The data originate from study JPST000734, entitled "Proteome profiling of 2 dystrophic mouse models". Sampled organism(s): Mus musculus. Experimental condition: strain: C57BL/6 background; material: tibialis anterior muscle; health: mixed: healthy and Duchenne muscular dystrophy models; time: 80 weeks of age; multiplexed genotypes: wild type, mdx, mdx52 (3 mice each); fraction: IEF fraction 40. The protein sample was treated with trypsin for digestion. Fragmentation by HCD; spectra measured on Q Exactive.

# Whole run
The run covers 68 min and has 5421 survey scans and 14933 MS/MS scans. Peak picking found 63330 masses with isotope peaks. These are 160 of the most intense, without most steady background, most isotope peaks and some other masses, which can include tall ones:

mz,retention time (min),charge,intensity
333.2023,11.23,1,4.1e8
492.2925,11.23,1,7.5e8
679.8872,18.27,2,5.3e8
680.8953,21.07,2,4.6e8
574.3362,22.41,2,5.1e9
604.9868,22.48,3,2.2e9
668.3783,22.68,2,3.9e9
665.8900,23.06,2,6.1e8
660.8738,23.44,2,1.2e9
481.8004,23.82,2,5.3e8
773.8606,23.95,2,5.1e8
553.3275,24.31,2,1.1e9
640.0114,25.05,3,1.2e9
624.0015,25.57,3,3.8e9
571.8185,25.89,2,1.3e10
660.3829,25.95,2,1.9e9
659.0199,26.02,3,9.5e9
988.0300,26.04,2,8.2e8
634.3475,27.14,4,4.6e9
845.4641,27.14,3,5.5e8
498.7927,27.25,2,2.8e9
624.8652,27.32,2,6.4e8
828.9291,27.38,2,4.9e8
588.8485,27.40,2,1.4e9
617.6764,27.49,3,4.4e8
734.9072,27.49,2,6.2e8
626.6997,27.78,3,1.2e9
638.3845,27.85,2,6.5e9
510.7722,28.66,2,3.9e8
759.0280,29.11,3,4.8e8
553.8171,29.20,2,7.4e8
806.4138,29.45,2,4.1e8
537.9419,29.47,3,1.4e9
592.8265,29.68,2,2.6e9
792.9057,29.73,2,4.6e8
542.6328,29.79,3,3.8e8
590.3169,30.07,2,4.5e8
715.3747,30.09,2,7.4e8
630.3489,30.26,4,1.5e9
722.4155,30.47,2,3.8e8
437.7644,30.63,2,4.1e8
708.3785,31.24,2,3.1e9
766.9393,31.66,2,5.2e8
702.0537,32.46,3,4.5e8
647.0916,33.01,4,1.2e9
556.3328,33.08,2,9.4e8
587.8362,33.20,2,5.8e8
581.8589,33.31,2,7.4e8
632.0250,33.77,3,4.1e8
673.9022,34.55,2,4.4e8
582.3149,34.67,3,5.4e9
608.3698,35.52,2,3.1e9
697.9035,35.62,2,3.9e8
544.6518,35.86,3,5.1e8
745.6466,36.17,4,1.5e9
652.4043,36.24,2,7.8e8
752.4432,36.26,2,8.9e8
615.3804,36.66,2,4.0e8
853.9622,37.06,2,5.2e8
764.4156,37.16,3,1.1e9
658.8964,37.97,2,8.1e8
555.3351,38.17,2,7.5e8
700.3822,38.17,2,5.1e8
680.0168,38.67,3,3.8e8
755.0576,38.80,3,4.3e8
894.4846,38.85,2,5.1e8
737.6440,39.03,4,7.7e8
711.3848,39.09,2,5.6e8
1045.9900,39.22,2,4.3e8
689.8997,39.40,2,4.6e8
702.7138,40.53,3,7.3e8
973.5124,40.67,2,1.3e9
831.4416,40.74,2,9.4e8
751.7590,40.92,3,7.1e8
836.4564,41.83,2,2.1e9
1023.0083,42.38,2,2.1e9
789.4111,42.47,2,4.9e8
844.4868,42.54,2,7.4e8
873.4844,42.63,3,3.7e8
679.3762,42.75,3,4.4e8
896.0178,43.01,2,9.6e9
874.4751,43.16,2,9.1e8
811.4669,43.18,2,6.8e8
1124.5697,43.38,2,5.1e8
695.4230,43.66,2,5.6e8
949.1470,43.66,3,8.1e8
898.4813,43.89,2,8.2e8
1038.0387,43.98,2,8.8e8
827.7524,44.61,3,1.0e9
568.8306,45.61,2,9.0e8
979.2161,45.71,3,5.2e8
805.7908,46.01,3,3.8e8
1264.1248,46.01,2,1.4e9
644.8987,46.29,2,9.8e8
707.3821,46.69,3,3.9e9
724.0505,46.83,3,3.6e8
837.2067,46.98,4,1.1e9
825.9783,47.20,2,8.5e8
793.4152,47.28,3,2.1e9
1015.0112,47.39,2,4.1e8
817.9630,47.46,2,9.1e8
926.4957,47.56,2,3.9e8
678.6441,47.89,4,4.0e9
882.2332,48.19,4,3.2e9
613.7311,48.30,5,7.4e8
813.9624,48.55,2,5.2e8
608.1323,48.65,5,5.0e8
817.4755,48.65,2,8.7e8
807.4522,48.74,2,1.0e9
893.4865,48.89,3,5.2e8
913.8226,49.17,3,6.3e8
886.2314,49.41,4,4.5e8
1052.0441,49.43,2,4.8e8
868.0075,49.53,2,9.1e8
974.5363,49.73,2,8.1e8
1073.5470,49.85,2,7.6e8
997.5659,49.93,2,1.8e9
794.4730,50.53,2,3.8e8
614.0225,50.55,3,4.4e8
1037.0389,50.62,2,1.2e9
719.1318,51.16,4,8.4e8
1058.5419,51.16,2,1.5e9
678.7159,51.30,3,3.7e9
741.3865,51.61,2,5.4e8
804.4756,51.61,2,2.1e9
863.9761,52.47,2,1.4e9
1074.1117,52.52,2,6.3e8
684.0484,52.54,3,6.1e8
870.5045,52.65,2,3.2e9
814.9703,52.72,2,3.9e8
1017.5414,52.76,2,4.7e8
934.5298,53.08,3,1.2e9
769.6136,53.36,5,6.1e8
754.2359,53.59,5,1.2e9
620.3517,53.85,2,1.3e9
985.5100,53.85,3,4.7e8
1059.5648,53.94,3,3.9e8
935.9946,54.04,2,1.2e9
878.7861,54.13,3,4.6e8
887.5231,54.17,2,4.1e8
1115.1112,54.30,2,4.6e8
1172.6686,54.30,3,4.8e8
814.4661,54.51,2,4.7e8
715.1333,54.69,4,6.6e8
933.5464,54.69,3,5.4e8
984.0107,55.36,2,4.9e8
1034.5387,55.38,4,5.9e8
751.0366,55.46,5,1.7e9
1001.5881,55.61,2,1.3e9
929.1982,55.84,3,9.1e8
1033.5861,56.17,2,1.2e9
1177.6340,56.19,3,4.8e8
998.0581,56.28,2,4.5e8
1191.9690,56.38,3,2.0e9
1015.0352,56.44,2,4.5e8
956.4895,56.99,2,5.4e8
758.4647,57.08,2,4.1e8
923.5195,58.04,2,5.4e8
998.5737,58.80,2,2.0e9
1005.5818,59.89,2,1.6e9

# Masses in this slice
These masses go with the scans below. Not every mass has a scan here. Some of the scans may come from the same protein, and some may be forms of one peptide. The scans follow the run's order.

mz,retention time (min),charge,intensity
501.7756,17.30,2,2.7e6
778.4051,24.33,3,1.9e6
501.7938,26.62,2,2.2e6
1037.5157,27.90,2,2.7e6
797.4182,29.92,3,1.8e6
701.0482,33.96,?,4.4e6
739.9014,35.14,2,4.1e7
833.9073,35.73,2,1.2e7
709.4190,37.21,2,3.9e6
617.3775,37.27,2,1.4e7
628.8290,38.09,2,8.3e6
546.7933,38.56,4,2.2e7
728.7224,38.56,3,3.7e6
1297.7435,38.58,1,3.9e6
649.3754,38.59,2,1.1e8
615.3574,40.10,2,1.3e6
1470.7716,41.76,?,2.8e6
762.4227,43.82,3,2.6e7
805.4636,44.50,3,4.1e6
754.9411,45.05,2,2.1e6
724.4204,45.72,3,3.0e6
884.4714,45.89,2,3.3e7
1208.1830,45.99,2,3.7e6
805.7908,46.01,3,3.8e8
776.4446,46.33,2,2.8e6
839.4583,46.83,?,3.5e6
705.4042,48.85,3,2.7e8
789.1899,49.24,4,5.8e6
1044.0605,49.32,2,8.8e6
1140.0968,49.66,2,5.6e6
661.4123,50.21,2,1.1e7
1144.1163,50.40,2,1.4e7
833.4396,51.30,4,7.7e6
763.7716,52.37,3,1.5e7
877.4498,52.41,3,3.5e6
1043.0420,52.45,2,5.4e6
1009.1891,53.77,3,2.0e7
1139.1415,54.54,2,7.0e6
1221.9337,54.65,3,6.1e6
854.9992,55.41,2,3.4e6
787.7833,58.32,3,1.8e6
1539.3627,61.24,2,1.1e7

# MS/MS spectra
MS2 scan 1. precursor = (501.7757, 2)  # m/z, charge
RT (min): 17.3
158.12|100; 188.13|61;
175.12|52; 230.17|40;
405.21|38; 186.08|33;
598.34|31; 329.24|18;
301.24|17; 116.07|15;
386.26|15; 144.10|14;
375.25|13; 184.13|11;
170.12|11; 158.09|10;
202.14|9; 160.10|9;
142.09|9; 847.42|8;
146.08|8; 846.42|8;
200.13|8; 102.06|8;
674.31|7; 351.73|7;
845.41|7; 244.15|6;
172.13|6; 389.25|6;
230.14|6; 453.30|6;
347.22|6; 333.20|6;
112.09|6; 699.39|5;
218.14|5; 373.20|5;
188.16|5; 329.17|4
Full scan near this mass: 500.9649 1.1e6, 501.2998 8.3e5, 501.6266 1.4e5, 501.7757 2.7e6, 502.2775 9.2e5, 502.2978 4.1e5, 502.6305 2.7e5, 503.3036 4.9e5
Interpreted peaks: 175.12: y1, 405.21: y3, 674.31: y6, 329.24: b1, 386.26: b2, 598.34: b4, 699.39: b5, 158.09: y1-NH3, 301.24: a1, 102.06: E immonium, 112.09: R-NH3 immonium, 230.17: whole tag
ID: [+229.1629]-VGPDTER, 95%
Source protein: Ubiquitin-like modifier-activating enzyme 1 (Uba1, Q02053)

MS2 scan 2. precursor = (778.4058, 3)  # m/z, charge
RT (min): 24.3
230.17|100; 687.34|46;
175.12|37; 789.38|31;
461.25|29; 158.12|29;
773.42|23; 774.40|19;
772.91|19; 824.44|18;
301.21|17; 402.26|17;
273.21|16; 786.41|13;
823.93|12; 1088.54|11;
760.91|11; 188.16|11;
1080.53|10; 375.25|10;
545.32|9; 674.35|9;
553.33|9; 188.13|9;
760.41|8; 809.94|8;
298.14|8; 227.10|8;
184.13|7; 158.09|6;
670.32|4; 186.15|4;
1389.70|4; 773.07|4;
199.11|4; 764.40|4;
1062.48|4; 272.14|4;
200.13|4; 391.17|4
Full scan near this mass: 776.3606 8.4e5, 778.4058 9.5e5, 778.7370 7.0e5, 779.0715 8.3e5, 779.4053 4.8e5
Interpreted peaks: 175.12: y1, 461.25: y4, 687.34: y6, 786.41: y7, 772.91: y12^2, 301.21: b1, 402.26: b2, 545.32: b3, 674.35: b4, 789.38: b5, 1062.48: b8, 774.40: b10^2, 823.93: b11^2, 158.09: y1-NH3, 272.14: y2-NH3, 670.32: y6-NH3, 764.40: y12-NH3^2, 273.21: a1, 199.11: PE-CO internal, 227.10: PE internal, 298.14: PEA internal, 230.17: whole tag, 773.42: y12^2 isotope, 824.44: b11^2 isotope
ID: [+229.1629]-ATE[+14.0157]EDGSEQK[+229.1629]VPEATNR, 85%
Source protein: Antithrombin-III (Serpinc1, P32261)

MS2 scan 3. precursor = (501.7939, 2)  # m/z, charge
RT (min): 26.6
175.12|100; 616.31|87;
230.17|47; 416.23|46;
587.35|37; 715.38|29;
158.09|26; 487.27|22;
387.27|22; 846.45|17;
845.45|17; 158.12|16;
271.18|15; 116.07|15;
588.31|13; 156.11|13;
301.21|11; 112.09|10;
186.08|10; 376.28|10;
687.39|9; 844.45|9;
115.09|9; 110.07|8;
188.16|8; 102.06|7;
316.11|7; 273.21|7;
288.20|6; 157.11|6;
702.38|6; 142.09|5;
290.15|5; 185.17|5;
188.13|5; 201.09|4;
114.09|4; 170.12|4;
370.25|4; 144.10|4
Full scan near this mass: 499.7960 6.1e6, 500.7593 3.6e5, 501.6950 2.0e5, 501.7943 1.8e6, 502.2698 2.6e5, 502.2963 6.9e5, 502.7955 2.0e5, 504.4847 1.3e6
Interpreted peaks: 175.12: y1, 288.20: y2, 387.27: y3, 587.35: y5, 702.38: y6, 301.21: b1, 416.23: b2, 487.27: b3, 616.31: b4, 715.38: b5, 157.11: y1-H2O, 158.09: y1-NH3, 271.18: y2-NH3, 370.25: y3-NH3, 273.21: a1, 687.39: a5, 201.09: AE internal, 316.11: DAE internal, 102.06: E immonium, 112.09: R-NH3 immonium, 230.17: whole tag
ID: [+229.1629]-ADAEVLR, 99%
Source protein: Annexin A5 (Anxa5, P48036)

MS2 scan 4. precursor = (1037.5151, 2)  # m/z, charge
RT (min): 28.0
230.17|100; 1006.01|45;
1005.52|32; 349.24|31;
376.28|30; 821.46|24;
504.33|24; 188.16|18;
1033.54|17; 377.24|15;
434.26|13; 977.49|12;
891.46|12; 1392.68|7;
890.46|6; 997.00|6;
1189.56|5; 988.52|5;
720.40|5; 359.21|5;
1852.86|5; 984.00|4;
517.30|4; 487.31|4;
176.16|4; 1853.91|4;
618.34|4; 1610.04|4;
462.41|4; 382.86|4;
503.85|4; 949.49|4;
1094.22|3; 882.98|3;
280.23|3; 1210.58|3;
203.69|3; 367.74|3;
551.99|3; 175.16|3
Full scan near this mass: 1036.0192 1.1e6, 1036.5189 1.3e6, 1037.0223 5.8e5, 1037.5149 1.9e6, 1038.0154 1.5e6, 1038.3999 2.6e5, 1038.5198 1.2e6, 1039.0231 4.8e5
Interpreted peaks: 376.28: y1, 504.33: y2, 720.40: y4, 821.46: y5, 1033.54: y7, 1392.68: y11, 377.24: b1, 434.26: b2, 487.31: y2-NH3, 517.30: b3-CH4SO, 618.34: b4-CH4SO, 890.46: b7-CH4SO, 977.49: b8-CH4SO, 1189.56: b10-CH4SO, 349.24: a1, 1005.52: parent-CH4SO^2, 230.17: whole tag, 1006.01: parent-CH4SO^2 isotope
ID: [+229.1629]-FGM[+15.9949]TSGQSPDTSEQK[+229.1629], 99%
Source protein: AHNAK nucleoprotein 2 (Ahnak2, A0A7N9VR94)

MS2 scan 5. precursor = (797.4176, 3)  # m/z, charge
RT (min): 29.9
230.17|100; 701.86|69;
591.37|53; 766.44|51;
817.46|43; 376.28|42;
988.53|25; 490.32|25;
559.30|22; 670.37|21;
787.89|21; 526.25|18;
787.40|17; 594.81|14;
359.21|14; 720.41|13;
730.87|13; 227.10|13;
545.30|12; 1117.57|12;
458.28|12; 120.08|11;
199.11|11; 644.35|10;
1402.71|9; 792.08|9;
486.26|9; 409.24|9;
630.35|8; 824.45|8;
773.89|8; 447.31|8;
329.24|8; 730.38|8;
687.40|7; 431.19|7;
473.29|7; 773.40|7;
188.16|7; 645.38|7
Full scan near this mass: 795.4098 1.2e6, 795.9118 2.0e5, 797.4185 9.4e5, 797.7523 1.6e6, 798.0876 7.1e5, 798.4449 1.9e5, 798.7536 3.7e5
Interpreted peaks: 376.28: y1, 490.32: y2, 591.37: y3, 720.41: y4, 817.46: y5, 409.24: y5^2, 359.21: b1, 687.40: b4, 559.30: b8^2, 594.81: b9^2, 644.35: b10^2, 1402.71: b11, 701.86: b11^2, 730.38: b12^2, 787.40: b13^2, 473.29: y2-NH3, 670.37: b4-NH3, 766.44: b5-H2O, 824.45: b6-NH3, 486.26: b7-NH3^2, 199.11: PE-CO internal, 227.10: PE internal, 431.19: PGFE internal, 120.08: F immonium, 230.17: whole tag, 730.87: b12^2 isotope, 787.89: b13^2 isotope
ID: [+229.1629]-ETARPGFEAVDGNPETNK[+229.1629], 98%
Source protein: Golgi-specific brefeldin A-resistance guanine nucleotide exchange factor 1 (Gbf1, Q6DFZ1)

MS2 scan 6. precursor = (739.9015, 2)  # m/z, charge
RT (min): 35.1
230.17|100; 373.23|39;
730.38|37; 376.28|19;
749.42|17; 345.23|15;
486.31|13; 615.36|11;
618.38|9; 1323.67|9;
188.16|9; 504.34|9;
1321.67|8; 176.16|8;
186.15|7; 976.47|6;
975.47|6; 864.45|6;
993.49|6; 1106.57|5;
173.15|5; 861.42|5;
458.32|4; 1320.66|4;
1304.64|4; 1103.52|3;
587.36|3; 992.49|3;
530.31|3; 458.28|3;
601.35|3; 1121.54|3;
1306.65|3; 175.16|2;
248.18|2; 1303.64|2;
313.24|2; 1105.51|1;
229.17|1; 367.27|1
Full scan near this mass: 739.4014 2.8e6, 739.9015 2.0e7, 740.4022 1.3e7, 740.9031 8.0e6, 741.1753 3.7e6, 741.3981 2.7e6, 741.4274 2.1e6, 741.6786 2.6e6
Interpreted peaks: 376.28: y1, 504.34: y2, 618.38: y3, 749.42: y4, 864.45: y5, 993.49: y6, 1106.57: y7, 373.23: b1, 486.31: b2, 615.36: b3, 730.38: b4, 861.42: b5, 975.47: b6, 1103.52: b7, 601.35: y3-NH3, 976.47: y6-NH3, 345.23: a1, 458.32: a2, 587.36: a3, 230.17: whole tag
ID: [+229.1629]-E[+14.0157]LEDMNQK[+229.1629], 90%
Source protein: Troponin I, fast skeletal muscle (Tnni2, P13412)

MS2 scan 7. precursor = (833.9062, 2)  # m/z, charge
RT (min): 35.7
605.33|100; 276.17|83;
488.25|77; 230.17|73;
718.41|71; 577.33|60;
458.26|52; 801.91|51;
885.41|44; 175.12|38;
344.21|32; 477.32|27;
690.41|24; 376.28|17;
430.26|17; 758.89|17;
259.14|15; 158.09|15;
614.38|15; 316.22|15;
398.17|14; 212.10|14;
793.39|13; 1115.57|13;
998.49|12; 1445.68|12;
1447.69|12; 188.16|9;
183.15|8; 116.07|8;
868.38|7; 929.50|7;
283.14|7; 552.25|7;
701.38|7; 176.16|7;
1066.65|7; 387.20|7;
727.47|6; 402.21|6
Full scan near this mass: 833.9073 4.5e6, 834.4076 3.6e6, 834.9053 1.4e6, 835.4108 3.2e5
Interpreted peaks: 175.12: y1, 276.17: y2, 552.25: y4, 344.21: b1, 458.26: b2, 605.33: b3, 718.41: b4, 929.50: b6, 1115.57: b8, 158.09: y1-NH3, 259.14: y2-NH3, 387.20: y3-H2O, 488.25: y4-CH4SO, 885.41: y8-CH4SO, 998.49: y9-CH4SO, 701.38: b4-NH3, 316.22: a1, 430.26: a2, 577.33: a3, 690.41: a4, 801.91: parent-CH4SO^2, 212.10: PN internal, 283.14: PNA internal, 398.17: PNAD internal, 230.17: whole tag
ID: [+229.1629]-NNFLPNADM[+15.9949]ETR, 99%
Source protein: Ubiquitin carboxyl-terminal hydrolase 9X (Usp9x, P70398)

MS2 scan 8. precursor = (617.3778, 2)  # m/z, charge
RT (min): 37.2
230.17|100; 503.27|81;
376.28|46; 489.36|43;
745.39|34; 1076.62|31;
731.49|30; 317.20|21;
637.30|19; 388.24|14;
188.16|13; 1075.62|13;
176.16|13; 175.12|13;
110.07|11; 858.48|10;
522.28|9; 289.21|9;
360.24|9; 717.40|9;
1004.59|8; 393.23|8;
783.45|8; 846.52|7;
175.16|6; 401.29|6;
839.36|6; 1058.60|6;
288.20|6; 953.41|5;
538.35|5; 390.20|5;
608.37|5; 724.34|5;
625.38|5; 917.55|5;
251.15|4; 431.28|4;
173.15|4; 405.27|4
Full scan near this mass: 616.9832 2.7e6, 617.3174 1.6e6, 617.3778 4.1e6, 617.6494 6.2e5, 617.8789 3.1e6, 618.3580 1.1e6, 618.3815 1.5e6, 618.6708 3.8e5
Interpreted peaks: 376.28: y1, 489.36: y2, 731.49: y4, 846.52: y5, 917.55: y6, 317.20: b1, 388.24: b2, 503.27: b3, 745.39: b5, 858.48: b6, 289.21: a1, 360.24: a2, 717.40: a5, 608.37: parent-H2O^2, 230.17: whole tag
ID: [+229.1629]-SADLELK[+229.1629], 95%
Source protein: AHNAK nucleoprotein 2 (Ahnak2, A0A7N9VR94)

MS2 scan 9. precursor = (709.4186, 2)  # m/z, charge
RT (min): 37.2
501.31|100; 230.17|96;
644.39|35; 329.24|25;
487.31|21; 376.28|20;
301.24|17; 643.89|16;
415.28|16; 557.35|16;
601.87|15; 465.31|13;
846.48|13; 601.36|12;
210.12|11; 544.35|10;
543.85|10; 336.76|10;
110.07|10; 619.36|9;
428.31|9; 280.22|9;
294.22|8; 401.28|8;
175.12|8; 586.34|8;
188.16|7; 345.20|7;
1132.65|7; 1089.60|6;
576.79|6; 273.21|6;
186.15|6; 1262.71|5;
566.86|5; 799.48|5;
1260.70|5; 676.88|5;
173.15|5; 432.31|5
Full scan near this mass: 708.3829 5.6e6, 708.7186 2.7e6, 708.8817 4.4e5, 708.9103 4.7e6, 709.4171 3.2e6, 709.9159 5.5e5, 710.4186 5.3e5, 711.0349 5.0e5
Interpreted peaks: 376.28: y1, 619.36: y3, 1089.60: y7, 329.24: b1, 428.31: b2, 557.35: b3, 799.48: b5, 487.31: y2-H2O, 301.24: a1, 230.17: whole tag
ID: [+229.1629]-VVELENEK[+229.1629], 99%
Source protein: Golgb1 protein (Golgb1, B2RWW2)

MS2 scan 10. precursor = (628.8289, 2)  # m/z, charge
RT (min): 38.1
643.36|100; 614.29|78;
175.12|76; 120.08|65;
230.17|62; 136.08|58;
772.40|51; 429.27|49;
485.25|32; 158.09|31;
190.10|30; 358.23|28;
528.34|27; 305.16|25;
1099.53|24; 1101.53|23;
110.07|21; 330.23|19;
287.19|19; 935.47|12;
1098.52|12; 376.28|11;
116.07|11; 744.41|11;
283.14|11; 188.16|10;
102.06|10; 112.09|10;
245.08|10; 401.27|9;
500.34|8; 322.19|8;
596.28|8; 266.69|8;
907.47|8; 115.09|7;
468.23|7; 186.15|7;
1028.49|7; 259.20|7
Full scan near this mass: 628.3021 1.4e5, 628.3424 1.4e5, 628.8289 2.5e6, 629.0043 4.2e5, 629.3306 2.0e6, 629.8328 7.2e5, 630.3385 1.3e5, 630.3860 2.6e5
Interpreted peaks: 175.12: y1, 322.19: y2, 485.25: y3, 614.29: y4, 287.19: b1, 358.23: b2, 429.27: b3, 528.34: b4, 643.36: b5, 772.40: b6, 935.47: b7, 158.09: y1-NH3, 305.16: y2-NH3, 468.23: y3-NH3, 596.28: y4-H2O, 259.20: a1, 330.23: a2, 401.27: a3, 500.34: a4, 744.41: a6, 907.47: a7, 245.08: DE internal, 102.06: E immonium, 112.09: R-NH3 immonium, 120.08: F immonium, 136.08: Y immonium, 230.17: whole tag
ID: [+229.1629]-GAAVDEYFR, 99%
Source protein: Histone-arginine methyltransferase CARM1 (Carm1, Q9WVG6)

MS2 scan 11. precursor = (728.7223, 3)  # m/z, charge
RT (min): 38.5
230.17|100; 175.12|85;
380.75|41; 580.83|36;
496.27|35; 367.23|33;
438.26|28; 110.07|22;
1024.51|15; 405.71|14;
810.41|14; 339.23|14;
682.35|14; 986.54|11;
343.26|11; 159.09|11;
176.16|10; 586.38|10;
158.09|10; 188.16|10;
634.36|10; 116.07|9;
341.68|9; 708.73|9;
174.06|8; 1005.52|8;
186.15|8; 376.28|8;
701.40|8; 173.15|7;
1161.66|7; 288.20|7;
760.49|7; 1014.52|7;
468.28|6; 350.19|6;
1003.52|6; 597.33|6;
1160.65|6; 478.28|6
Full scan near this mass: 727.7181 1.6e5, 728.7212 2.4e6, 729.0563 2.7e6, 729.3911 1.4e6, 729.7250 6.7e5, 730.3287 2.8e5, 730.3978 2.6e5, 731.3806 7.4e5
Interpreted peaks: 175.12: y1, 760.49: y4, 380.75: y4^2, 438.26: y5^2, 1160.65: y8, 580.83: y8^2, 367.23: b1, 496.27: b2, 682.35: b3, 341.68: b3^2, 810.41: b4, 405.71: b4^2, 1024.51: b6, 1005.52: b13^2, 158.09: y1-NH3, 339.23: a1, 468.28: a2, 586.38: DIK[+229.1629] internal, 701.40: DDIK[+229.1629] internal, 110.07: H immonium, 159.09: W immonium, 230.17: whole tag, 1161.66: y8 isotope
ID: [+229.1629]-HEWQVN[+0.9840]GLDDIK[+229.1629]DR, 99%
Source protein: Cofilin-2 (Cfl2, P45591)

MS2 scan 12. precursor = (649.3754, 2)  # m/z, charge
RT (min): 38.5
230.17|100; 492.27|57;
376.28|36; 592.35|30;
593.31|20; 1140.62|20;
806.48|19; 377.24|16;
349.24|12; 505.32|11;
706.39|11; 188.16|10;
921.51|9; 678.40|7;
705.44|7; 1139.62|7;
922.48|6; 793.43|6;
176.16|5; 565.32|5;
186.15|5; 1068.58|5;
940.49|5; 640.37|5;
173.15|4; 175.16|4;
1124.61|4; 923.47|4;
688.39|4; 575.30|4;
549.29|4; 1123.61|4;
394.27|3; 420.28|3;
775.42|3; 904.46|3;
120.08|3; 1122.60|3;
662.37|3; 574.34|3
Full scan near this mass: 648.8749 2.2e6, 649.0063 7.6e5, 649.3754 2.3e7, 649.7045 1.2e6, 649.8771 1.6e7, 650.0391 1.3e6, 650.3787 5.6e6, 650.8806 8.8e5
Interpreted peaks: 376.28: y1, 505.32: y2, 592.35: y3, 705.44: y4, 806.48: y5, 921.51: y6, 377.24: b1, 492.27: b2, 593.31: b3, 706.39: b4, 793.43: b5, 574.34: y3-H2O, 575.30: b3-H2O, 688.39: b4-H2O, 775.42: b5-H2O, 904.46: b6-H2O, 349.24: a1, 565.32: a3, 678.40: a4, 640.37: parent-H2O^2, 120.08: F immonium, 230.17: whole tag
ID: [+229.1629]-FDTISEK[+229.1629], 99%
Source protein: Antithrombin-III (Serpinc1, P32261)

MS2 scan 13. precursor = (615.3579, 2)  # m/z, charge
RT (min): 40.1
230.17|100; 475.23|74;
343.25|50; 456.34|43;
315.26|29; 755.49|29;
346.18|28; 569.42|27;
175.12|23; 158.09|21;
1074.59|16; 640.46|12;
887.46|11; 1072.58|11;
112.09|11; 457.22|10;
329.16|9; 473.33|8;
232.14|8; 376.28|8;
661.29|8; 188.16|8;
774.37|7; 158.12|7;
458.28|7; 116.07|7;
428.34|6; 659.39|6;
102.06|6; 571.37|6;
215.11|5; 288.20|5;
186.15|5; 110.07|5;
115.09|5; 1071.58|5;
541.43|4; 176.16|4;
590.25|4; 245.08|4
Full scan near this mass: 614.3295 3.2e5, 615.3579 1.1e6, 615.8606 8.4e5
Interpreted peaks: 175.12: y1, 232.14: y2, 346.18: y3, 475.23: y4, 590.25: y5, 661.29: y6, 774.37: y7, 887.46: y8, 343.25: b1, 456.34: b2, 569.42: b3, 640.46: b4, 755.49: b5, 158.09: y1-NH3, 215.11: y2-NH3, 329.16: y3-NH3, 457.22: y4-H2O, 315.26: a1, 428.34: a2, 541.43: a3, 245.08: DE internal, 102.06: E immonium, 112.09: R-NH3 immonium, 230.17: whole tag
ID: [+229.1629]-LLLADENGR, 99%
Source protein: Electrogenic aspartate/glutamate antiporter SLC25A12, mitochondrial (Slc25a12, Q8BH59)

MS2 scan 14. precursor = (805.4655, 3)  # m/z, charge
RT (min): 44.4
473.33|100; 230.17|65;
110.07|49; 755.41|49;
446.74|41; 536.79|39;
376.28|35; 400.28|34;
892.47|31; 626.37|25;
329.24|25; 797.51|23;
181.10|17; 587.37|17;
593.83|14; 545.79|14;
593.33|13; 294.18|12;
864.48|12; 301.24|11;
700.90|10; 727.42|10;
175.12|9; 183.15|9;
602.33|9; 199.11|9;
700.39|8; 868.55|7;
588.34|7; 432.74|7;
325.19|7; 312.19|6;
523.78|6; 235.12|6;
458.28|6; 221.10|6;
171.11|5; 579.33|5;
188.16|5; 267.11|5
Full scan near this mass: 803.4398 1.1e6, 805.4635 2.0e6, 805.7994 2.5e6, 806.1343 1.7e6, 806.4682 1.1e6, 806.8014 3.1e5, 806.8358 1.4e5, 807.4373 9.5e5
Interpreted peaks: 376.28: y1, 473.33: y2, 587.37: y3, 797.51: y5, 868.55: y6, 329.24: b1, 400.28: b2, 626.37: b4, 755.41: b5, 892.47: b6, 446.74: b6^2, 545.79: b8^2, 602.33: b9^2, 536.79: b8-H2O^2, 593.33: b9-H2O^2, 700.39: b11-H2O^2, 301.24: a1, 727.42: a5, 864.48: a6, 171.11: PT-CO internal, 181.10: PT-H2O internal, 199.11: PT internal, 235.12: HP internal, 267.11: EH internal, 294.18: PTL-H2O internal, 312.19: PTL internal, 325.19: PLN internal, 110.07: H immonium, 230.17: whole tag, 593.83: b9-H2O^2 isotope, 700.90: b11-H2O^2 isotope
ID: [+229.1629]-VAPEEHPTLLTEAPLNPK[+229.1629], 99%
Source protein: Actin, alpha skeletal muscle (Acta1, P68134) (or a close relative)

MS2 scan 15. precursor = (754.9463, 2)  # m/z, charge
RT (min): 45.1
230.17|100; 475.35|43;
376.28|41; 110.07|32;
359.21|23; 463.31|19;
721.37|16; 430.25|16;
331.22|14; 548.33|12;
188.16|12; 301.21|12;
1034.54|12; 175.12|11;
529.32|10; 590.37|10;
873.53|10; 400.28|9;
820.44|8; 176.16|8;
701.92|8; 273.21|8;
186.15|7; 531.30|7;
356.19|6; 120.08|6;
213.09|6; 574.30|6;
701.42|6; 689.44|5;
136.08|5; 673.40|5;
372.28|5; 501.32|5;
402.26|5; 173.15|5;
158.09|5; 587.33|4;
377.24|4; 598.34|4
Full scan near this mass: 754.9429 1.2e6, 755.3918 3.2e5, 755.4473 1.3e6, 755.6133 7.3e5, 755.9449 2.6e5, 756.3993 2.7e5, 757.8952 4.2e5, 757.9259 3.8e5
Interpreted peaks: 376.28: y1, 475.35: y2, 590.37: y3, 689.44: y4, 359.21: b1, 430.25: b2, 531.30: b3, 721.37: b4, 820.44: b5, 1034.54: b7, 331.22: a1, 402.26: a2, 230.17: whole tag
ID: [+229.1629]-EATW[+3.9949]VVDVK[+229.1629], 90%
Source protein: Sterol carrier protein 2 (Scp2, P32020)

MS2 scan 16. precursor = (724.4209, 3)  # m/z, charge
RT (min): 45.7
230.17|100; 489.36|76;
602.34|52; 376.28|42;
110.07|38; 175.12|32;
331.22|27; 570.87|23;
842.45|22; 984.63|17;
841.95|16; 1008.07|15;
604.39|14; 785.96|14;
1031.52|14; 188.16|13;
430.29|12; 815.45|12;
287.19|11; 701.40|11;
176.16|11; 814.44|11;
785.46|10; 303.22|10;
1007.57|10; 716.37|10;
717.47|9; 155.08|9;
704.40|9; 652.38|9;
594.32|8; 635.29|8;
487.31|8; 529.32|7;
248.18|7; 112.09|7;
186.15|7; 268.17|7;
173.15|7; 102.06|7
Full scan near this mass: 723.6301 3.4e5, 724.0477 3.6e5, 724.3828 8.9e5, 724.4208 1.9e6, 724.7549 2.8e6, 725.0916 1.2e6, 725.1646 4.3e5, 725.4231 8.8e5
Interpreted peaks: 376.28: y1, 489.36: y2, 604.39: y3, 717.47: y4, 984.63: y7, 570.87: y8^2, 785.46: y12^2, 331.22: b1, 430.29: b2, 487.31: b3, 602.34: b4, 701.40: b5, 815.45: b6, 1031.52: b8, 594.32: b9^2, 841.95: b14^2, 303.22: a1, 155.08: PG internal, 268.17: PGL internal, 112.09: R-NH3 immonium, 230.17: whole tag, 785.96: y12^2 isotope, 842.45: b14^2 isotope
ID: [+229.1629]-TVGDVNTDRPGLLDLK[+229.1629], 99%
Source protein: Acyl-CoA-binding protein (Dbi, P31786)

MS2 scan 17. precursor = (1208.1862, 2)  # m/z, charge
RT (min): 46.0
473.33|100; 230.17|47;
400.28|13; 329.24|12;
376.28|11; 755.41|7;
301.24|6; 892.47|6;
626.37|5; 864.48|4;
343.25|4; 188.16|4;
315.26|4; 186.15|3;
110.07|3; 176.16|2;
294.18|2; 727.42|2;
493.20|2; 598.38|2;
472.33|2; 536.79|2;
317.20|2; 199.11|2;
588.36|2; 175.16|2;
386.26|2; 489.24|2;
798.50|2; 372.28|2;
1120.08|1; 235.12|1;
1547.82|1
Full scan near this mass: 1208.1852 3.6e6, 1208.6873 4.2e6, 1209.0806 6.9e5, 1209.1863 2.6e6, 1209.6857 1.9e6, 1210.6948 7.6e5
Relative to scan 14, this peptide measures about 0.98 Da heavier. The peaks in common include scan 14's b1, b2, b4, b5, b6, y1 and y2. Moved by the same mass: that scan's y3 to 588.36, y5 to 798.50.
Interpreted peaks: 376.28: y1, 473.33: y2, 588.36: y3, 798.50: y5, 329.24: b1, 400.28: b2, 626.37: b4, 755.41: b5, 892.47: b6, 301.24: a1, 372.28: a2, 598.38: a4, 727.42: a5, 864.48: a6, 199.11: PT internal, 235.12: HP internal, 493.20: PEEH internal, 110.07: H immonium, 230.17: whole tag
ID: [+229.1629]-VAPEEHPTLLTEAPLN[+0.9840]PK[+229.1629], 99%
Source protein: Actin, alpha skeletal muscle (Acta1, P68134) (or a close relative)

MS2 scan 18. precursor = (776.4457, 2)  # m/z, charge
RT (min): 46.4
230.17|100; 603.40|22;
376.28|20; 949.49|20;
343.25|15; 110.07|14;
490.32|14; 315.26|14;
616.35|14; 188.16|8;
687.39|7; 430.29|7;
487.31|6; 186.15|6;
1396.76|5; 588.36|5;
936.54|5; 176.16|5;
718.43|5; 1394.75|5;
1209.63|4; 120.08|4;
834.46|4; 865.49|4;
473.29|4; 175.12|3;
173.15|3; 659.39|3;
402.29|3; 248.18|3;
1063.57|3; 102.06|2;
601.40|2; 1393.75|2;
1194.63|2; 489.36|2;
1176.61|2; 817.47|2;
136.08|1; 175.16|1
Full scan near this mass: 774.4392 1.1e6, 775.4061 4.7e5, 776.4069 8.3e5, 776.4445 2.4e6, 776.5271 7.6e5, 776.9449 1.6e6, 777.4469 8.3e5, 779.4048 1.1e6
Interpreted peaks: 376.28: y1, 490.32: y2, 603.40: y3, 718.43: y4, 865.49: y5, 936.54: y6, 1209.63: y9, 343.25: b1, 430.29: b2, 487.31: b3, 616.35: b4, 687.39: b5, 834.46: b6, 949.49: b7, 1176.61: b9, 473.29: y2-NH3, 315.26: a1, 402.29: a2, 588.36: a4, 659.39: a5, 102.06: E immonium, 120.08: F immonium, 230.17: whole tag
ID: [+229.1629]-LSGEAFDINK[+229.1629], 99%
Source protein: Gem-associated protein 5 (Gemin5, Q8BX17)

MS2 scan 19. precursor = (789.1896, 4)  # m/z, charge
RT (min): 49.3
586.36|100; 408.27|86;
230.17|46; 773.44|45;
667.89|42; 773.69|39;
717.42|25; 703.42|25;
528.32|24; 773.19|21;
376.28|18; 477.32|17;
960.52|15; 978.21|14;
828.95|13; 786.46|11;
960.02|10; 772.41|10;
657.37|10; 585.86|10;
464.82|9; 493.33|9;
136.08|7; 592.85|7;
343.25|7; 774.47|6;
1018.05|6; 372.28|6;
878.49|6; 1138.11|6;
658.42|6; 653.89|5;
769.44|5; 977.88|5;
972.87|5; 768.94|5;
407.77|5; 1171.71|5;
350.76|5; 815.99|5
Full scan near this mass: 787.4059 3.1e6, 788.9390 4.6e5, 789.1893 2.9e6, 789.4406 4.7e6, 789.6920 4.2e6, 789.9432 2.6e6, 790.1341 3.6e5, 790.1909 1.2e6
Interpreted peaks: 376.28: y1, 477.32: y2, 703.42: y4, 343.25: b1, 350.76: b2^2, 408.27: b3^2, 464.82: b4^2, 493.33: b5^2, 1171.71: b7, 586.36: b7^2, 667.89: b8^2, 717.42: b9^2, 1018.05: b14^2, 786.46: y5-CH4SO, 773.19: parent-CH4SO^4, 136.08: Y immonium, 230.17: whole tag, 773.44: parent-CH4SO^4 isotope, 773.69: parent-CH4SO^4 2nd isotope
ID: [+229.1629]-LK[+229.1629]DLGADYVLTEEELRM[+15.9949]PETK[+229.1629], 99%
Source protein: Enoyl-[acyl-carrier-protein] reductase, mitochondrial (Mecr, Q9DCS3)

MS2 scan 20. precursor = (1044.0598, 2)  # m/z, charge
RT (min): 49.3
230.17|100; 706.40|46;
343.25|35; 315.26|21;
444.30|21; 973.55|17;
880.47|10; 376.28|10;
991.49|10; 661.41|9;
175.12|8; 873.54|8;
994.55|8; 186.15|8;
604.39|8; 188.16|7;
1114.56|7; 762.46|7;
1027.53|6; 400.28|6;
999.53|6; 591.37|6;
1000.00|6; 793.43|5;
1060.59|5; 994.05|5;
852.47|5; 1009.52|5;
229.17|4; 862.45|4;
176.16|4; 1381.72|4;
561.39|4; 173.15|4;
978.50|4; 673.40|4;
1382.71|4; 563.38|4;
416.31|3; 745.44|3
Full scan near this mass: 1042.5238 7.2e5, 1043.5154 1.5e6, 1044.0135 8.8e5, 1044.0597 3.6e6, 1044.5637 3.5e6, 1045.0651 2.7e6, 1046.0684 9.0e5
Interpreted peaks: 376.28: y1, 604.39: y2, 661.41: y3, 762.46: y4, 973.55: y6, 1060.59: y7, 1381.72: y10, 343.25: b1, 444.30: b2, 591.37: b3, 706.40: b4, 793.43: b5, 880.47: b6, 1027.53: b7, 1114.56: b8, 862.45: b6-H2O, 1009.52: b7-H2O, 315.26: a1, 416.31: a2, 563.38: a3, 852.47: a6, 999.53: a7, 230.17: whole tag
ID: [+229.1629]-LTFDSSFSPNTGK[+100.0160]K[+229.1629], 90%
Source protein: Non-selective voltage-gated ion channel VDAC1 (Vdac1, Q60932)

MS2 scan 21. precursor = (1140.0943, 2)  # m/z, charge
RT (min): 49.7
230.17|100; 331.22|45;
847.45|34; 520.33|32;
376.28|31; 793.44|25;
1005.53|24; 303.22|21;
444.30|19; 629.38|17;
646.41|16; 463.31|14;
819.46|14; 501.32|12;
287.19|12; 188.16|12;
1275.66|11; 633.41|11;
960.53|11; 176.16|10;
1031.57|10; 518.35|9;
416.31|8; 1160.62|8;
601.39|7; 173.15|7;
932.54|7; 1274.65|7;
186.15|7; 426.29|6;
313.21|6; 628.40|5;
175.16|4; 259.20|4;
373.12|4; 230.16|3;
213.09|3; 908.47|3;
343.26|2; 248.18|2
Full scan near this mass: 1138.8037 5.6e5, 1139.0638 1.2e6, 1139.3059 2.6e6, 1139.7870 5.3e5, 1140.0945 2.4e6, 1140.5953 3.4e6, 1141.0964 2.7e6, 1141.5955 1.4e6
Interpreted peaks: 376.28: y1, 463.31: y2, 520.33: y3, 633.41: y4, 793.44: y5, 908.47: y6, 1005.53: y7, 331.22: b1, 444.30: b2, 501.32: b3, 629.38: b4, 847.45: b5, 960.53: b6, 1031.57: b7, 1160.62: b8, 1274.65: b9, 426.29: b2-H2O, 303.22: a1, 416.31: a2, 601.39: a4, 819.46: a5, 932.54: a6, 213.09: PD internal, 373.12: PDC[+57.0215] internal, 230.17: whole tag
ID: [+229.1629]-TLGQW[+31.9898]IAENPDC[+57.0215]LGSK[+229.1629], 90%
Source protein: Mannose-6-phosphate isomerase (Mpi, Q924M7)

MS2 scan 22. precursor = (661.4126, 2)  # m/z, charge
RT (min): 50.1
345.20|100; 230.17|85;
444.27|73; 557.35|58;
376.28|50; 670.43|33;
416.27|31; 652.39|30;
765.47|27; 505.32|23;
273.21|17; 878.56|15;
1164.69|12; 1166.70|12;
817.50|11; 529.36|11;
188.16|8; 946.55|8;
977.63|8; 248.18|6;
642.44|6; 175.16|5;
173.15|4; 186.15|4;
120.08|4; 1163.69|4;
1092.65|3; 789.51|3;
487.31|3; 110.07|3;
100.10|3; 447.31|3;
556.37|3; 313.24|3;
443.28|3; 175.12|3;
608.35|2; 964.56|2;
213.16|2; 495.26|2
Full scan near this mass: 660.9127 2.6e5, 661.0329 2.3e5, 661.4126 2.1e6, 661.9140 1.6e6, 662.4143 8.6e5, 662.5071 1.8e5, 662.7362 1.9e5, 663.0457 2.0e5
Interpreted peaks: 376.28: y1, 505.32: y2, 652.39: y3, 765.47: y4, 878.56: y5, 977.63: y6, 345.20: b1, 444.27: b2, 557.35: b3, 670.43: b4, 817.50: b5, 946.55: b6, 487.31: y2-H2O, 416.27: a2, 529.36: a3, 642.44: a4, 789.51: a5, 213.16: VI internal, 120.08: F immonium, 230.17: whole tag
ID: [+229.1629]-DVILFEK[+229.1629], 99%
Source protein: Plasminogen (Plg, P20918)

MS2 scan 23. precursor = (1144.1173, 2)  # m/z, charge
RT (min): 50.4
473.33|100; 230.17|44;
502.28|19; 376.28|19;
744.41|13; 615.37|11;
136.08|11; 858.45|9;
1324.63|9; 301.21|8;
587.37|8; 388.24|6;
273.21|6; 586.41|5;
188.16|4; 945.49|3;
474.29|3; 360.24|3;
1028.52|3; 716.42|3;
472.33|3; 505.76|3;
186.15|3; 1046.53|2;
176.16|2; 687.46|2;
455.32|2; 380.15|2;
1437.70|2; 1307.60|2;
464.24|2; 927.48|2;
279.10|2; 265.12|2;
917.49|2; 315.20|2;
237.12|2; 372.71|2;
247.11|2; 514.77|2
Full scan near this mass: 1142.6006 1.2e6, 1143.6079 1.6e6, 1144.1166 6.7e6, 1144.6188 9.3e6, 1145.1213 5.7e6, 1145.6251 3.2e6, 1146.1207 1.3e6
Interpreted peaks: 376.28: y1, 473.33: y2, 586.41: y3, 687.46: y4, 301.21: b1, 388.24: b2, 502.28: b3, 615.37: b4, 744.41: b5, 858.45: b6, 945.49: b7, 1046.53: b8, 1324.63: b10, 1437.70: b11, 455.32: y2-H2O, 927.48: b7-H2O, 1028.52: b8-H2O, 1307.60: b10-NH3, 273.21: a1, 360.24: a2, 474.29: a3, 587.37: a4, 716.42: a5, 917.49: a7, 237.12: TY-CO internal, 247.11: TY-H2O internal, 265.12: TY internal, 279.10: YD internal, 380.15: TYD internal, 136.08: Y immonium, 230.17: whole tag
ID: [+229.1629]-ASNLENSTYDLYTIPK[+229.1629], 99%
Source protein: Coatomer subunit alpha (Copa, Q8CIE6)

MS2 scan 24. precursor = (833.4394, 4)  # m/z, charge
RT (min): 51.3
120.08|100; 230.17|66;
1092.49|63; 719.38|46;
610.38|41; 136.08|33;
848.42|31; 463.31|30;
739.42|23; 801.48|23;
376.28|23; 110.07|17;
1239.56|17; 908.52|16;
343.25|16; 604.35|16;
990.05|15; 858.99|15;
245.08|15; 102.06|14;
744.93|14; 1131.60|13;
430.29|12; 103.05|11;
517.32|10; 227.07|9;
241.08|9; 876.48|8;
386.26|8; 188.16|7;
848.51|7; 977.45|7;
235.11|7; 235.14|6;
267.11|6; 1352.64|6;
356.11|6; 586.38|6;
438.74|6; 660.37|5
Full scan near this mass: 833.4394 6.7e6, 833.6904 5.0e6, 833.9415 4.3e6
Interpreted peaks: 376.28: y1, 463.31: y2, 610.38: y3, 739.42: y4, 876.48: y5, 438.74: y5^2, 1131.60: y8, 744.93: y9^2, 801.48: y10^2, 858.99: y11^2, 908.52: y12^2, 990.05: y13^2, 660.37: y13^3, 343.25: b1, 430.29: b2, 517.32: b3, 604.35: b4, 719.38: b5, 848.42: b6, 1092.49: b8, 1239.56: b9, 1352.64: b10, 227.07: DE-H2O internal, 235.11: FS internal, 245.08: DE internal, 267.11: HE internal, 586.38: DIK[+229.1629] internal, 102.06: E immonium, 110.07: H immonium, 120.08: F immonium, 136.08: Y immonium, 230.17: whole tag
ID: [+229.1629]-LSSSDEEDFLYVDIK[+229.1629]GPTHEFSK[+229.1629], 99%
Source protein: Murinoglobulin-1 (Mug1, P28665)

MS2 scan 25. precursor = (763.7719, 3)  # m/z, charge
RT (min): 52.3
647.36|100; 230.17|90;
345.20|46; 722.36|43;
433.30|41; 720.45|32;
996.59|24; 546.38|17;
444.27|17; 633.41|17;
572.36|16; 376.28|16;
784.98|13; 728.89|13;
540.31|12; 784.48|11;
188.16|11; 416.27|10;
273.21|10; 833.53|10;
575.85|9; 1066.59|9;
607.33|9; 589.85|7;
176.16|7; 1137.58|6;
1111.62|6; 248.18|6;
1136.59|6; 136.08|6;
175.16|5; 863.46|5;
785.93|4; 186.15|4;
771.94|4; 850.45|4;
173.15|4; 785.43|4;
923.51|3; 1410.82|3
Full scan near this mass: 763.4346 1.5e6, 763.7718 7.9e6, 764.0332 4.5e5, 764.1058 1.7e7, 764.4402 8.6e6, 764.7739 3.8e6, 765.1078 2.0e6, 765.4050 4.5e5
Interpreted peaks: 376.28: y1, 433.30: y2, 546.38: y3, 633.41: y4, 720.45: y5, 833.53: y6, 996.59: y7, 1111.62: y8, 784.48: y10^2, 345.20: b1, 444.27: b2, 607.33: b3, 722.36: b4, 540.31: b5^2, 589.85: b6^2, 647.36: b7^2, 728.89: b8^2, 785.43: b9^2, 863.46: b11-H2O^2, 416.27: a2, 572.36: DK[+229.1629]V internal, 136.08: Y immonium, 230.17: whole tag, 784.98: y10^2 isotope, 785.93: b9^2 isotope
ID: [+229.1629]-DVYDK[+229.1629]VDYLSSLGK[+229.1629], 99%
Source protein: Flotillin-2 (Flot2, Q60634)

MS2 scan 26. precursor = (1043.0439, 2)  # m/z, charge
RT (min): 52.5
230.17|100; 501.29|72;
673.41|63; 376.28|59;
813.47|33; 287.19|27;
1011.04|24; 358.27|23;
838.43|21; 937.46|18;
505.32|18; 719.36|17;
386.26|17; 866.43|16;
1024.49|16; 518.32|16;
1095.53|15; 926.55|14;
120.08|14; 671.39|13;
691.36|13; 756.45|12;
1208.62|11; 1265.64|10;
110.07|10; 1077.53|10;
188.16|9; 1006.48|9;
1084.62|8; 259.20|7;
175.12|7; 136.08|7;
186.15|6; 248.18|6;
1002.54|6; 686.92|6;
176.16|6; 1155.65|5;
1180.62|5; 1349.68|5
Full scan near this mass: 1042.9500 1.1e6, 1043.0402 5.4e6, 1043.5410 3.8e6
Interpreted peaks: 376.28: y1, 505.32: y2, 673.41: y4, 287.19: b1, 386.26: b2, 501.29: b3, 719.36: b4, 866.43: b5, 937.46: b6, 1024.49: b7, 1095.53: b8, 1208.62: b9, 1265.64: b10, 756.45: y5-CH4SO, 813.47: y6-CH4SO, 926.55: y7-CH4SO, 1084.62: y9-CH4SO, 1155.65: y10-CH4SO, 1006.48: b7-H2O, 1077.53: b8-H2O, 259.20: a1, 358.27: a2, 691.36: a4, 838.43: a5, 1180.62: a9, 1011.04: parent-CH4SO^2, 120.08: F immonium, 230.17: whole tag
ID: [+229.1629]-GVDW[+31.9898]FASAIGM[+15.9949]PAEK[+229.1629], 90%
Source protein: Major facilitator superfamily domain-containing protein 10 (Mfsd10, Q9D2V8)

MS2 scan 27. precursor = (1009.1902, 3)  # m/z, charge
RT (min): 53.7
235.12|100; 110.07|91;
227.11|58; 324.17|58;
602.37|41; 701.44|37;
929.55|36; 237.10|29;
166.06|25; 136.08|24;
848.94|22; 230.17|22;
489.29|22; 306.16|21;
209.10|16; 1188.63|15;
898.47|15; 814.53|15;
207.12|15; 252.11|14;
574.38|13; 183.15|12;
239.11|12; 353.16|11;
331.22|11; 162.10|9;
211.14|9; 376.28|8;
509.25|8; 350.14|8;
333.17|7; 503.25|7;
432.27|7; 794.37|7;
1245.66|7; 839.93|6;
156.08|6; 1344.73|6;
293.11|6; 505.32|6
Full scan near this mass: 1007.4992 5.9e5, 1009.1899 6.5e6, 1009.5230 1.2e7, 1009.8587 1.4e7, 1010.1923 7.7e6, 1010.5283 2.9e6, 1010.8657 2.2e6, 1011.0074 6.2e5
Interpreted peaks: 227.11: y2, 324.17: y3, 331.22: b1, 432.27: b2, 489.29: b3, 602.37: b4, 701.44: b5, 814.53: b6, 929.55: b7, 1188.63: b10, 1245.66: b11, 1344.73: b12, 848.94: b15^2, 898.47: b16^2, 209.10: y2-H2O, 306.16: y3-H2O, 839.93: b15-H2O^2, 574.38: a4, 183.15: PI-CO internal, 207.12: PH-CO internal, 211.14: PI internal, 235.12: PH internal, 239.11: TH internal, 252.11: HN internal, 293.11: YE internal, 350.14: YEG internal, 353.16: THN internal, 503.25: PIYE internal, 110.07: H immonium, 136.08: Y immonium, 230.17: whole tag
ID: [+229.1629]-TTGIVLDSGDGVTHNVPIYEGYALPHA, 99%
Source protein: Actin, alpha skeletal muscle (Acta1, P68134) (or a close relative)

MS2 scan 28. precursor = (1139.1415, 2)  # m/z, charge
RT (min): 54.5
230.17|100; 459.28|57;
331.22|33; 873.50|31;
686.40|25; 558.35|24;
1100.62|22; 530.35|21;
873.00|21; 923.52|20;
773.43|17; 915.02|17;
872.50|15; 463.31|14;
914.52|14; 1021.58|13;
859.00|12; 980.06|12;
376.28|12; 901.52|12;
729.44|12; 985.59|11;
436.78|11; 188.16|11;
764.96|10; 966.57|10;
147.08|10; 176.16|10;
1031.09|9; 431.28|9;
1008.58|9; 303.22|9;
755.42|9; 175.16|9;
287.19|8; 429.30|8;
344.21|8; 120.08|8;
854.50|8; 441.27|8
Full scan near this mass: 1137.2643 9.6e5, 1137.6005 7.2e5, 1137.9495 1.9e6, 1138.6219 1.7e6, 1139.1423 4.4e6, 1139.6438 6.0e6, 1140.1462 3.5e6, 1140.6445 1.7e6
Interpreted peaks: 147.08: y1, 331.22: b1, 459.28: b2, 558.35: b3, 686.40: b4, 773.43: b5, 872.50: b6, 985.59: b7, 1100.62: b8, 729.44: b9^2, 764.96: b10^2, 873.00: b12^2, 923.52: b13^2, 980.06: b14^2, 441.27: b2-H2O, 755.42: b5-H2O, 854.50: b6-H2O, 914.52: b13-H2O^2, 915.02: b13-NH3^2, 1021.58: b15-H2O^2, 303.22: a1, 431.28: a2, 530.35: a3, 429.30: K[+229.1629]A internal, 230.17: whole tag, 873.50: b12^2 isotope
ID: [+229.1629]-TQVQSVIDK[+229.1629]ASETLTAQ, 99%
Source protein: Apolipoprotein A-I (Apoa1, Q00623)

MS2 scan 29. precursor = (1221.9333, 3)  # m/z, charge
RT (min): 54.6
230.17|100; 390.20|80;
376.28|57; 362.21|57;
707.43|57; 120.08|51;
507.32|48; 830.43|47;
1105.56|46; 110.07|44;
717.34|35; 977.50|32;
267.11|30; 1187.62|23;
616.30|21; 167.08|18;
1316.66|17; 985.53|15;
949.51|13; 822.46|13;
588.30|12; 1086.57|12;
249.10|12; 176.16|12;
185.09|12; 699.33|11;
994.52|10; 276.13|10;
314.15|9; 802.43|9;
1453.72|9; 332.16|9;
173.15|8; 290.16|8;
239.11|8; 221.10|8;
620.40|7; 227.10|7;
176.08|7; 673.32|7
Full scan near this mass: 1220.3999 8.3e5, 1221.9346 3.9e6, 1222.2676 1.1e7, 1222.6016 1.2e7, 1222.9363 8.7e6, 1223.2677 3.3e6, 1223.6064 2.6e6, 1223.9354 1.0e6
Interpreted peaks: 376.28: y1, 507.32: y2, 620.40: y3, 707.43: y4, 822.46: y5, 985.53: y6, 1086.57: y7, 1187.62: y8, 1316.66: y9, 1453.72: y10, 390.20: b1, 616.30: b3, 717.34: b4, 830.43: b5, 977.50: b6, 1105.56: b7, 699.33: b4-H2O, 362.21: a1, 588.30: a3, 802.43: a5, 949.51: a6, 167.08: PS-H2O internal, 185.09: PS internal, 227.10: PE internal, 239.11: HE-CO internal, 249.10: HE-H2O internal, 267.11: HE internal, 276.13: FQ internal, 314.15: PSF-H2O internal, 332.16: PSF internal, 110.07: H immonium, 120.08: F immonium, 230.17: whole tag
ID: [+229.1629]-C[+57.0215]PETLFQPSFIGM[+15.9949]ESAGIHETTYN[+0.9840]SIMK[+229.1629], 85% / [+229.1629]-C[+57.0215]PETLFQP[+15.9949]SFIGMESAGIHETTYN[+0.9840]SIMK[+229.1629], 15%
Same sequence; the site is what is uncertain.
Source protein: Actin, alpha skeletal muscle (Acta1, P68134) (or a close relative)

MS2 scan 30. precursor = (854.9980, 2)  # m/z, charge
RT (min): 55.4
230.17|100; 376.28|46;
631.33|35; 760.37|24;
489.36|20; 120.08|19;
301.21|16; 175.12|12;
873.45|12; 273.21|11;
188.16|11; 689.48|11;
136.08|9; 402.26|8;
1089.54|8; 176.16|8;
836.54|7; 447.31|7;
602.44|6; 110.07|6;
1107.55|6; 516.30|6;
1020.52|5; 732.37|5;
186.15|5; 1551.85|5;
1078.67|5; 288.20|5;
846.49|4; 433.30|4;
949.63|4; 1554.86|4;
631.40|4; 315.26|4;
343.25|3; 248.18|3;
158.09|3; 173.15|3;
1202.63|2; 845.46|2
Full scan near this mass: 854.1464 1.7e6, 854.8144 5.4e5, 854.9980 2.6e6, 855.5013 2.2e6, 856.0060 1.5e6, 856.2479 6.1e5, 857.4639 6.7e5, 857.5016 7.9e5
Interpreted peaks: 376.28: y1, 489.36: y2, 602.44: y3, 689.48: y4, 836.54: y5, 949.63: y6, 1078.67: y7, 301.21: b1, 402.26: b2, 516.30: b3, 631.33: b4, 760.37: b5, 873.45: b6, 1020.52: b7, 1107.55: b8, 1089.54: b8-H2O, 1202.63: b9-H2O, 273.21: a1, 732.37: a5, 845.46: a6, 846.49: parent-NH3^2, 120.08: F immonium, 230.17: whole tag
ID: [+229.1629]-ATNDEIFSILK[+229.1629], 99%
Source protein: Nuclear cap-binding protein subunit 1 (Ncbp1, Q3UYV9)

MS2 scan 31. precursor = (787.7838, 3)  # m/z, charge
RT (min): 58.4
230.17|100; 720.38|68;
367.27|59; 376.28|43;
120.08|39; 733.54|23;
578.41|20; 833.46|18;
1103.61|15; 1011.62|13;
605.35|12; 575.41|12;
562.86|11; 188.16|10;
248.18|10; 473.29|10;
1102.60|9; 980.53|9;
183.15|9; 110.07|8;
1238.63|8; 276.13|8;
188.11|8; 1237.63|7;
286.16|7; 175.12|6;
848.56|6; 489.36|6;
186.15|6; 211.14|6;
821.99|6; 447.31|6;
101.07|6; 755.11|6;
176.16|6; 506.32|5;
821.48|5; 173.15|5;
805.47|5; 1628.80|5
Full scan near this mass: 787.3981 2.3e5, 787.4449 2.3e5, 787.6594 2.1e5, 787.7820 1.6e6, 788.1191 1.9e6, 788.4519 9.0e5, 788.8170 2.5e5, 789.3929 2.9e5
Interpreted peaks: 376.28: y1, 733.54: y2, 367.27: y2^2, 848.56: y3, 1011.62: y4, 506.32: y4^2, 562.86: y5^2, 821.48: y9^2, 605.35: b2, 720.38: b3, 833.46: b4, 980.53: b5, 1237.63: b7, 1628.80: b10, 805.47: a4, 276.13: FQ internal, 473.29: DK[+229.1629] internal, 101.07: Q immonium, 120.08: F immonium, 230.17: whole tag, 821.99: y9^2 isotope, 1238.63: b7 isotope
ID: [+229.1629]-FK[+100.0160]DIFQEIYDK[+229.1629]K[+229.1629], 90%
Source protein: Isocitrate dehydrogenase [NADP] cytoplasmic (Idh1, O88844)

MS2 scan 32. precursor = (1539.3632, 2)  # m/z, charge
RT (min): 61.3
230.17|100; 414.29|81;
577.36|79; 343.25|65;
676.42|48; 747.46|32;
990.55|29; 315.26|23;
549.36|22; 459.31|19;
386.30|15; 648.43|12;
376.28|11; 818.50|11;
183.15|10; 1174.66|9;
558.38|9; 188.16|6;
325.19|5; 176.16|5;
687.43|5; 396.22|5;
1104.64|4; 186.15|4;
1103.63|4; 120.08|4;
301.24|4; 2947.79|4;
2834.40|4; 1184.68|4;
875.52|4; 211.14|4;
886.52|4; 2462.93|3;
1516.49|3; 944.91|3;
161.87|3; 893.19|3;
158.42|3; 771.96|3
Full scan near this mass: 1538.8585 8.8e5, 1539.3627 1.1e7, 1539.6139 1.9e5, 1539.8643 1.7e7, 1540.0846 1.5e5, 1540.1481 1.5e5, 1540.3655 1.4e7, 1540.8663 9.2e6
Interpreted peaks: 376.28: y1, 343.25: b1, 414.29: b2, 577.36: b3, 676.42: b4, 747.46: b5, 818.50: b6, 875.52: b7, 990.55: b8, 1103.63: b9, 1174.66: b10, 459.31: y2-CH4SO, 558.38: y3-CH4SO, 687.43: y4-CH4SO, 886.52: y6-CH4SO, 1184.68: y10-CH4SO, 315.26: a1, 386.30: a2, 549.36: a3, 648.43: a4, 183.15: PI-CO internal, 211.14: PI internal, 325.19: PIN internal, 396.22: APIN internal, 120.08: F immonium, 230.17: whole tag, 1104.64: b9 isotope
ID: [+229.1629]-LAYVAAGDLAPINAFIGGLAAQEVM[+15.9949]K[+229.1629], 90%
Source protein: Ubiquitin-like modifier-activating enzyme 1 (Uba1, Q02053)

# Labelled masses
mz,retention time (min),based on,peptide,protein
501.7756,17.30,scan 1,[+229.1629]-VGPDTER,Uba1
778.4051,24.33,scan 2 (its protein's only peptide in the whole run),[+229.1629]-ATE[+14.0157]EDGSEQK[+229.1629]VPEATNR,Serpinc1 (rests on one peptide)
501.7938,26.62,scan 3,[+229.1629]-ADAEVLR,Anxa5
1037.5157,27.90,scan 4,[+229.1629]-FGM[+15.9949]TSGQSPDTSEQK[+229.1629],Ahnak2
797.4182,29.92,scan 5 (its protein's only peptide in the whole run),[+229.1629]-ETARPGFEAVDGNPETNK[+229.1629],Gbf1 (rests on one peptide)
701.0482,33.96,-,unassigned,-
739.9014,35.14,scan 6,[+229.1629]-E[+14.0157]LEDMNQK[+229.1629],Tnni2
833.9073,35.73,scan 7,[+229.1629]-NNFLPNADM[+15.9949]ETR,Usp9x
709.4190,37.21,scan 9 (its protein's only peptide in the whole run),[+229.1629]-VVELENEK[+229.1629],Golgb1 (rests on one peptide)
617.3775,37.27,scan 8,[+229.1629]-SADLELK[+229.1629],Ahnak2
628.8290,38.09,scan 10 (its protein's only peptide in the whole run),[+229.1629]-GAAVDEYFR,Carm1 (rests on one peptide)
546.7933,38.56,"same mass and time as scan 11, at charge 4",[+229.1629]-HEWQVN[+0.9840]GLDDIK[+229.1629]DR,Cfl2
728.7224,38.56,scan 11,[+229.1629]-HEWQVN[+0.9840]GLDDIK[+229.1629]DR,Cfl2
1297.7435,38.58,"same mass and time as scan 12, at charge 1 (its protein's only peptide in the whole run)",[+229.1629]-FDTISEK[+229.1629],Serpinc1 (rests on one peptide)
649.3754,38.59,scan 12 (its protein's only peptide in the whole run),[+229.1629]-FDTISEK[+229.1629],Serpinc1 (rests on one peptide)
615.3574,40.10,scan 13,[+229.1629]-LLLADENGR,Slc25a12
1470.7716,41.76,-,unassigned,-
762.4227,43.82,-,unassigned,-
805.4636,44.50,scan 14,[+229.1629]-VAPEEHPTLLTEAPLNPK[+229.1629],Acta1 (or a close relative)
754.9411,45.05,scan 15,[+229.1629]-EATW[+3.9949]VVDVK[+229.1629],Scp2
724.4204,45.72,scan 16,[+229.1629]-TVGDVNTDRPGLLDLK[+229.1629],Dbi
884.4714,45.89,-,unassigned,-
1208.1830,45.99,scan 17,[+229.1629]-VAPEEHPTLLTEAPLN[+0.9840]PK[+229.1629],Acta1 (or a close relative)
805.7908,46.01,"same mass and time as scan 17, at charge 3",[+229.1629]-VAPEEHPTLLTEAPLN[+0.9840]PK[+229.1629],Acta1 (or a close relative)
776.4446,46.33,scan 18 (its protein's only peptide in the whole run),[+229.1629]-LSGEAFDINK[+229.1629],Gemin5 (rests on one peptide)
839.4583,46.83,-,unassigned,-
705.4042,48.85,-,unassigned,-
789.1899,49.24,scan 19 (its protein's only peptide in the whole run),[+229.1629]-LK[+229.1629]DLGADYVLTEEELRM[+15.9949]PETK[+229.1629],Mecr (rests on one peptide)
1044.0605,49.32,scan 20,[+229.1629]-LTFDSSFSPNTGK[+100.0160]K[+229.1629],Vdac1
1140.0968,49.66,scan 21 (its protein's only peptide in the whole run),[+229.1629]-TLGQW[+31.9898]IAENPDC[+57.0215]LGSK[+229.1629],Mpi (rests on one peptide)
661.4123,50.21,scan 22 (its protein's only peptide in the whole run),[+229.1629]-DVILFEK[+229.1629],Plg (rests on one peptide)
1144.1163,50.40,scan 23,[+229.1629]-ASNLENSTYDLYTIPK[+229.1629],Copa
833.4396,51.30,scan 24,[+229.1629]-LSSSDEEDFLYVDIK[+229.1629]GPTHEFSK[+229.1629],Mug1
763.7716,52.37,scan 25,[+229.1629]-DVYDK[+229.1629]VDYLSSLGK[+229.1629],Flot2
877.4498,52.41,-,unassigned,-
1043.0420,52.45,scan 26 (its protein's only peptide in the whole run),[+229.1629]-GVDW[+31.9898]FASAIGM[+15.9949]PAEK[+229.1629],Mfsd10 (rests on one peptide)
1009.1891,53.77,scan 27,[+229.1629]-TTGIVLDSGDGVTHNVPIYEGYALPHA,Acta1 (or a close relative)
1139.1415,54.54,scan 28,[+229.1629]-TQVQSVIDK[+229.1629]ASETLTAQ,Apoa1
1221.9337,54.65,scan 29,[+229.1629]-C[+57.0215]PETLFQPSFIGM[+15.9949]ESAGIHETTYN[+0.9840]SIMK[+229.1629] (site uncertain),Acta1 (or a close relative)
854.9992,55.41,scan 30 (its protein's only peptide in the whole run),[+229.1629]-ATNDEIFSILK[+229.1629],Ncbp1 (rests on one peptide)
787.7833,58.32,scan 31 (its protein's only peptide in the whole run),[+229.1629]-FK[+100.0160]DIFQEIYDK[+229.1629]K[+229.1629],Idh1 (rests on one peptide)
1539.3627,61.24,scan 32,[+229.1629]-LAYVAAGDLAPINAFIGGLAAQEVM[+15.9949]K[+229.1629],Uba1

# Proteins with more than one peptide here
- Scans 1 and 32: 2 peptides of Ubiquitin-like modifier-activating enzyme 1 (Uba1, Q02053). These scans cover residues 386-411 and 552-558 of its 1058 residues.
- Scans 2 and 12: 2 peptides of Antithrombin-III (Serpinc1, P32261). These scans cover residues 63-79 and 141-147 of its 465 residues.
- Scans 4 and 8: 2 peptides of AHNAK nucleoprotein 2 (Ahnak2, A0A7N9VR94). These scans cover residues 319-333 and 549-555 of its 3501 residues.
- Scans 14, 17, 27 and 29: 3 peptides of Actin, alpha skeletal muscle (Acta1, P68134). These scans cover residues 98-115, 150-176 and 259-286 of its 377 residues. Each could also come from a close relative.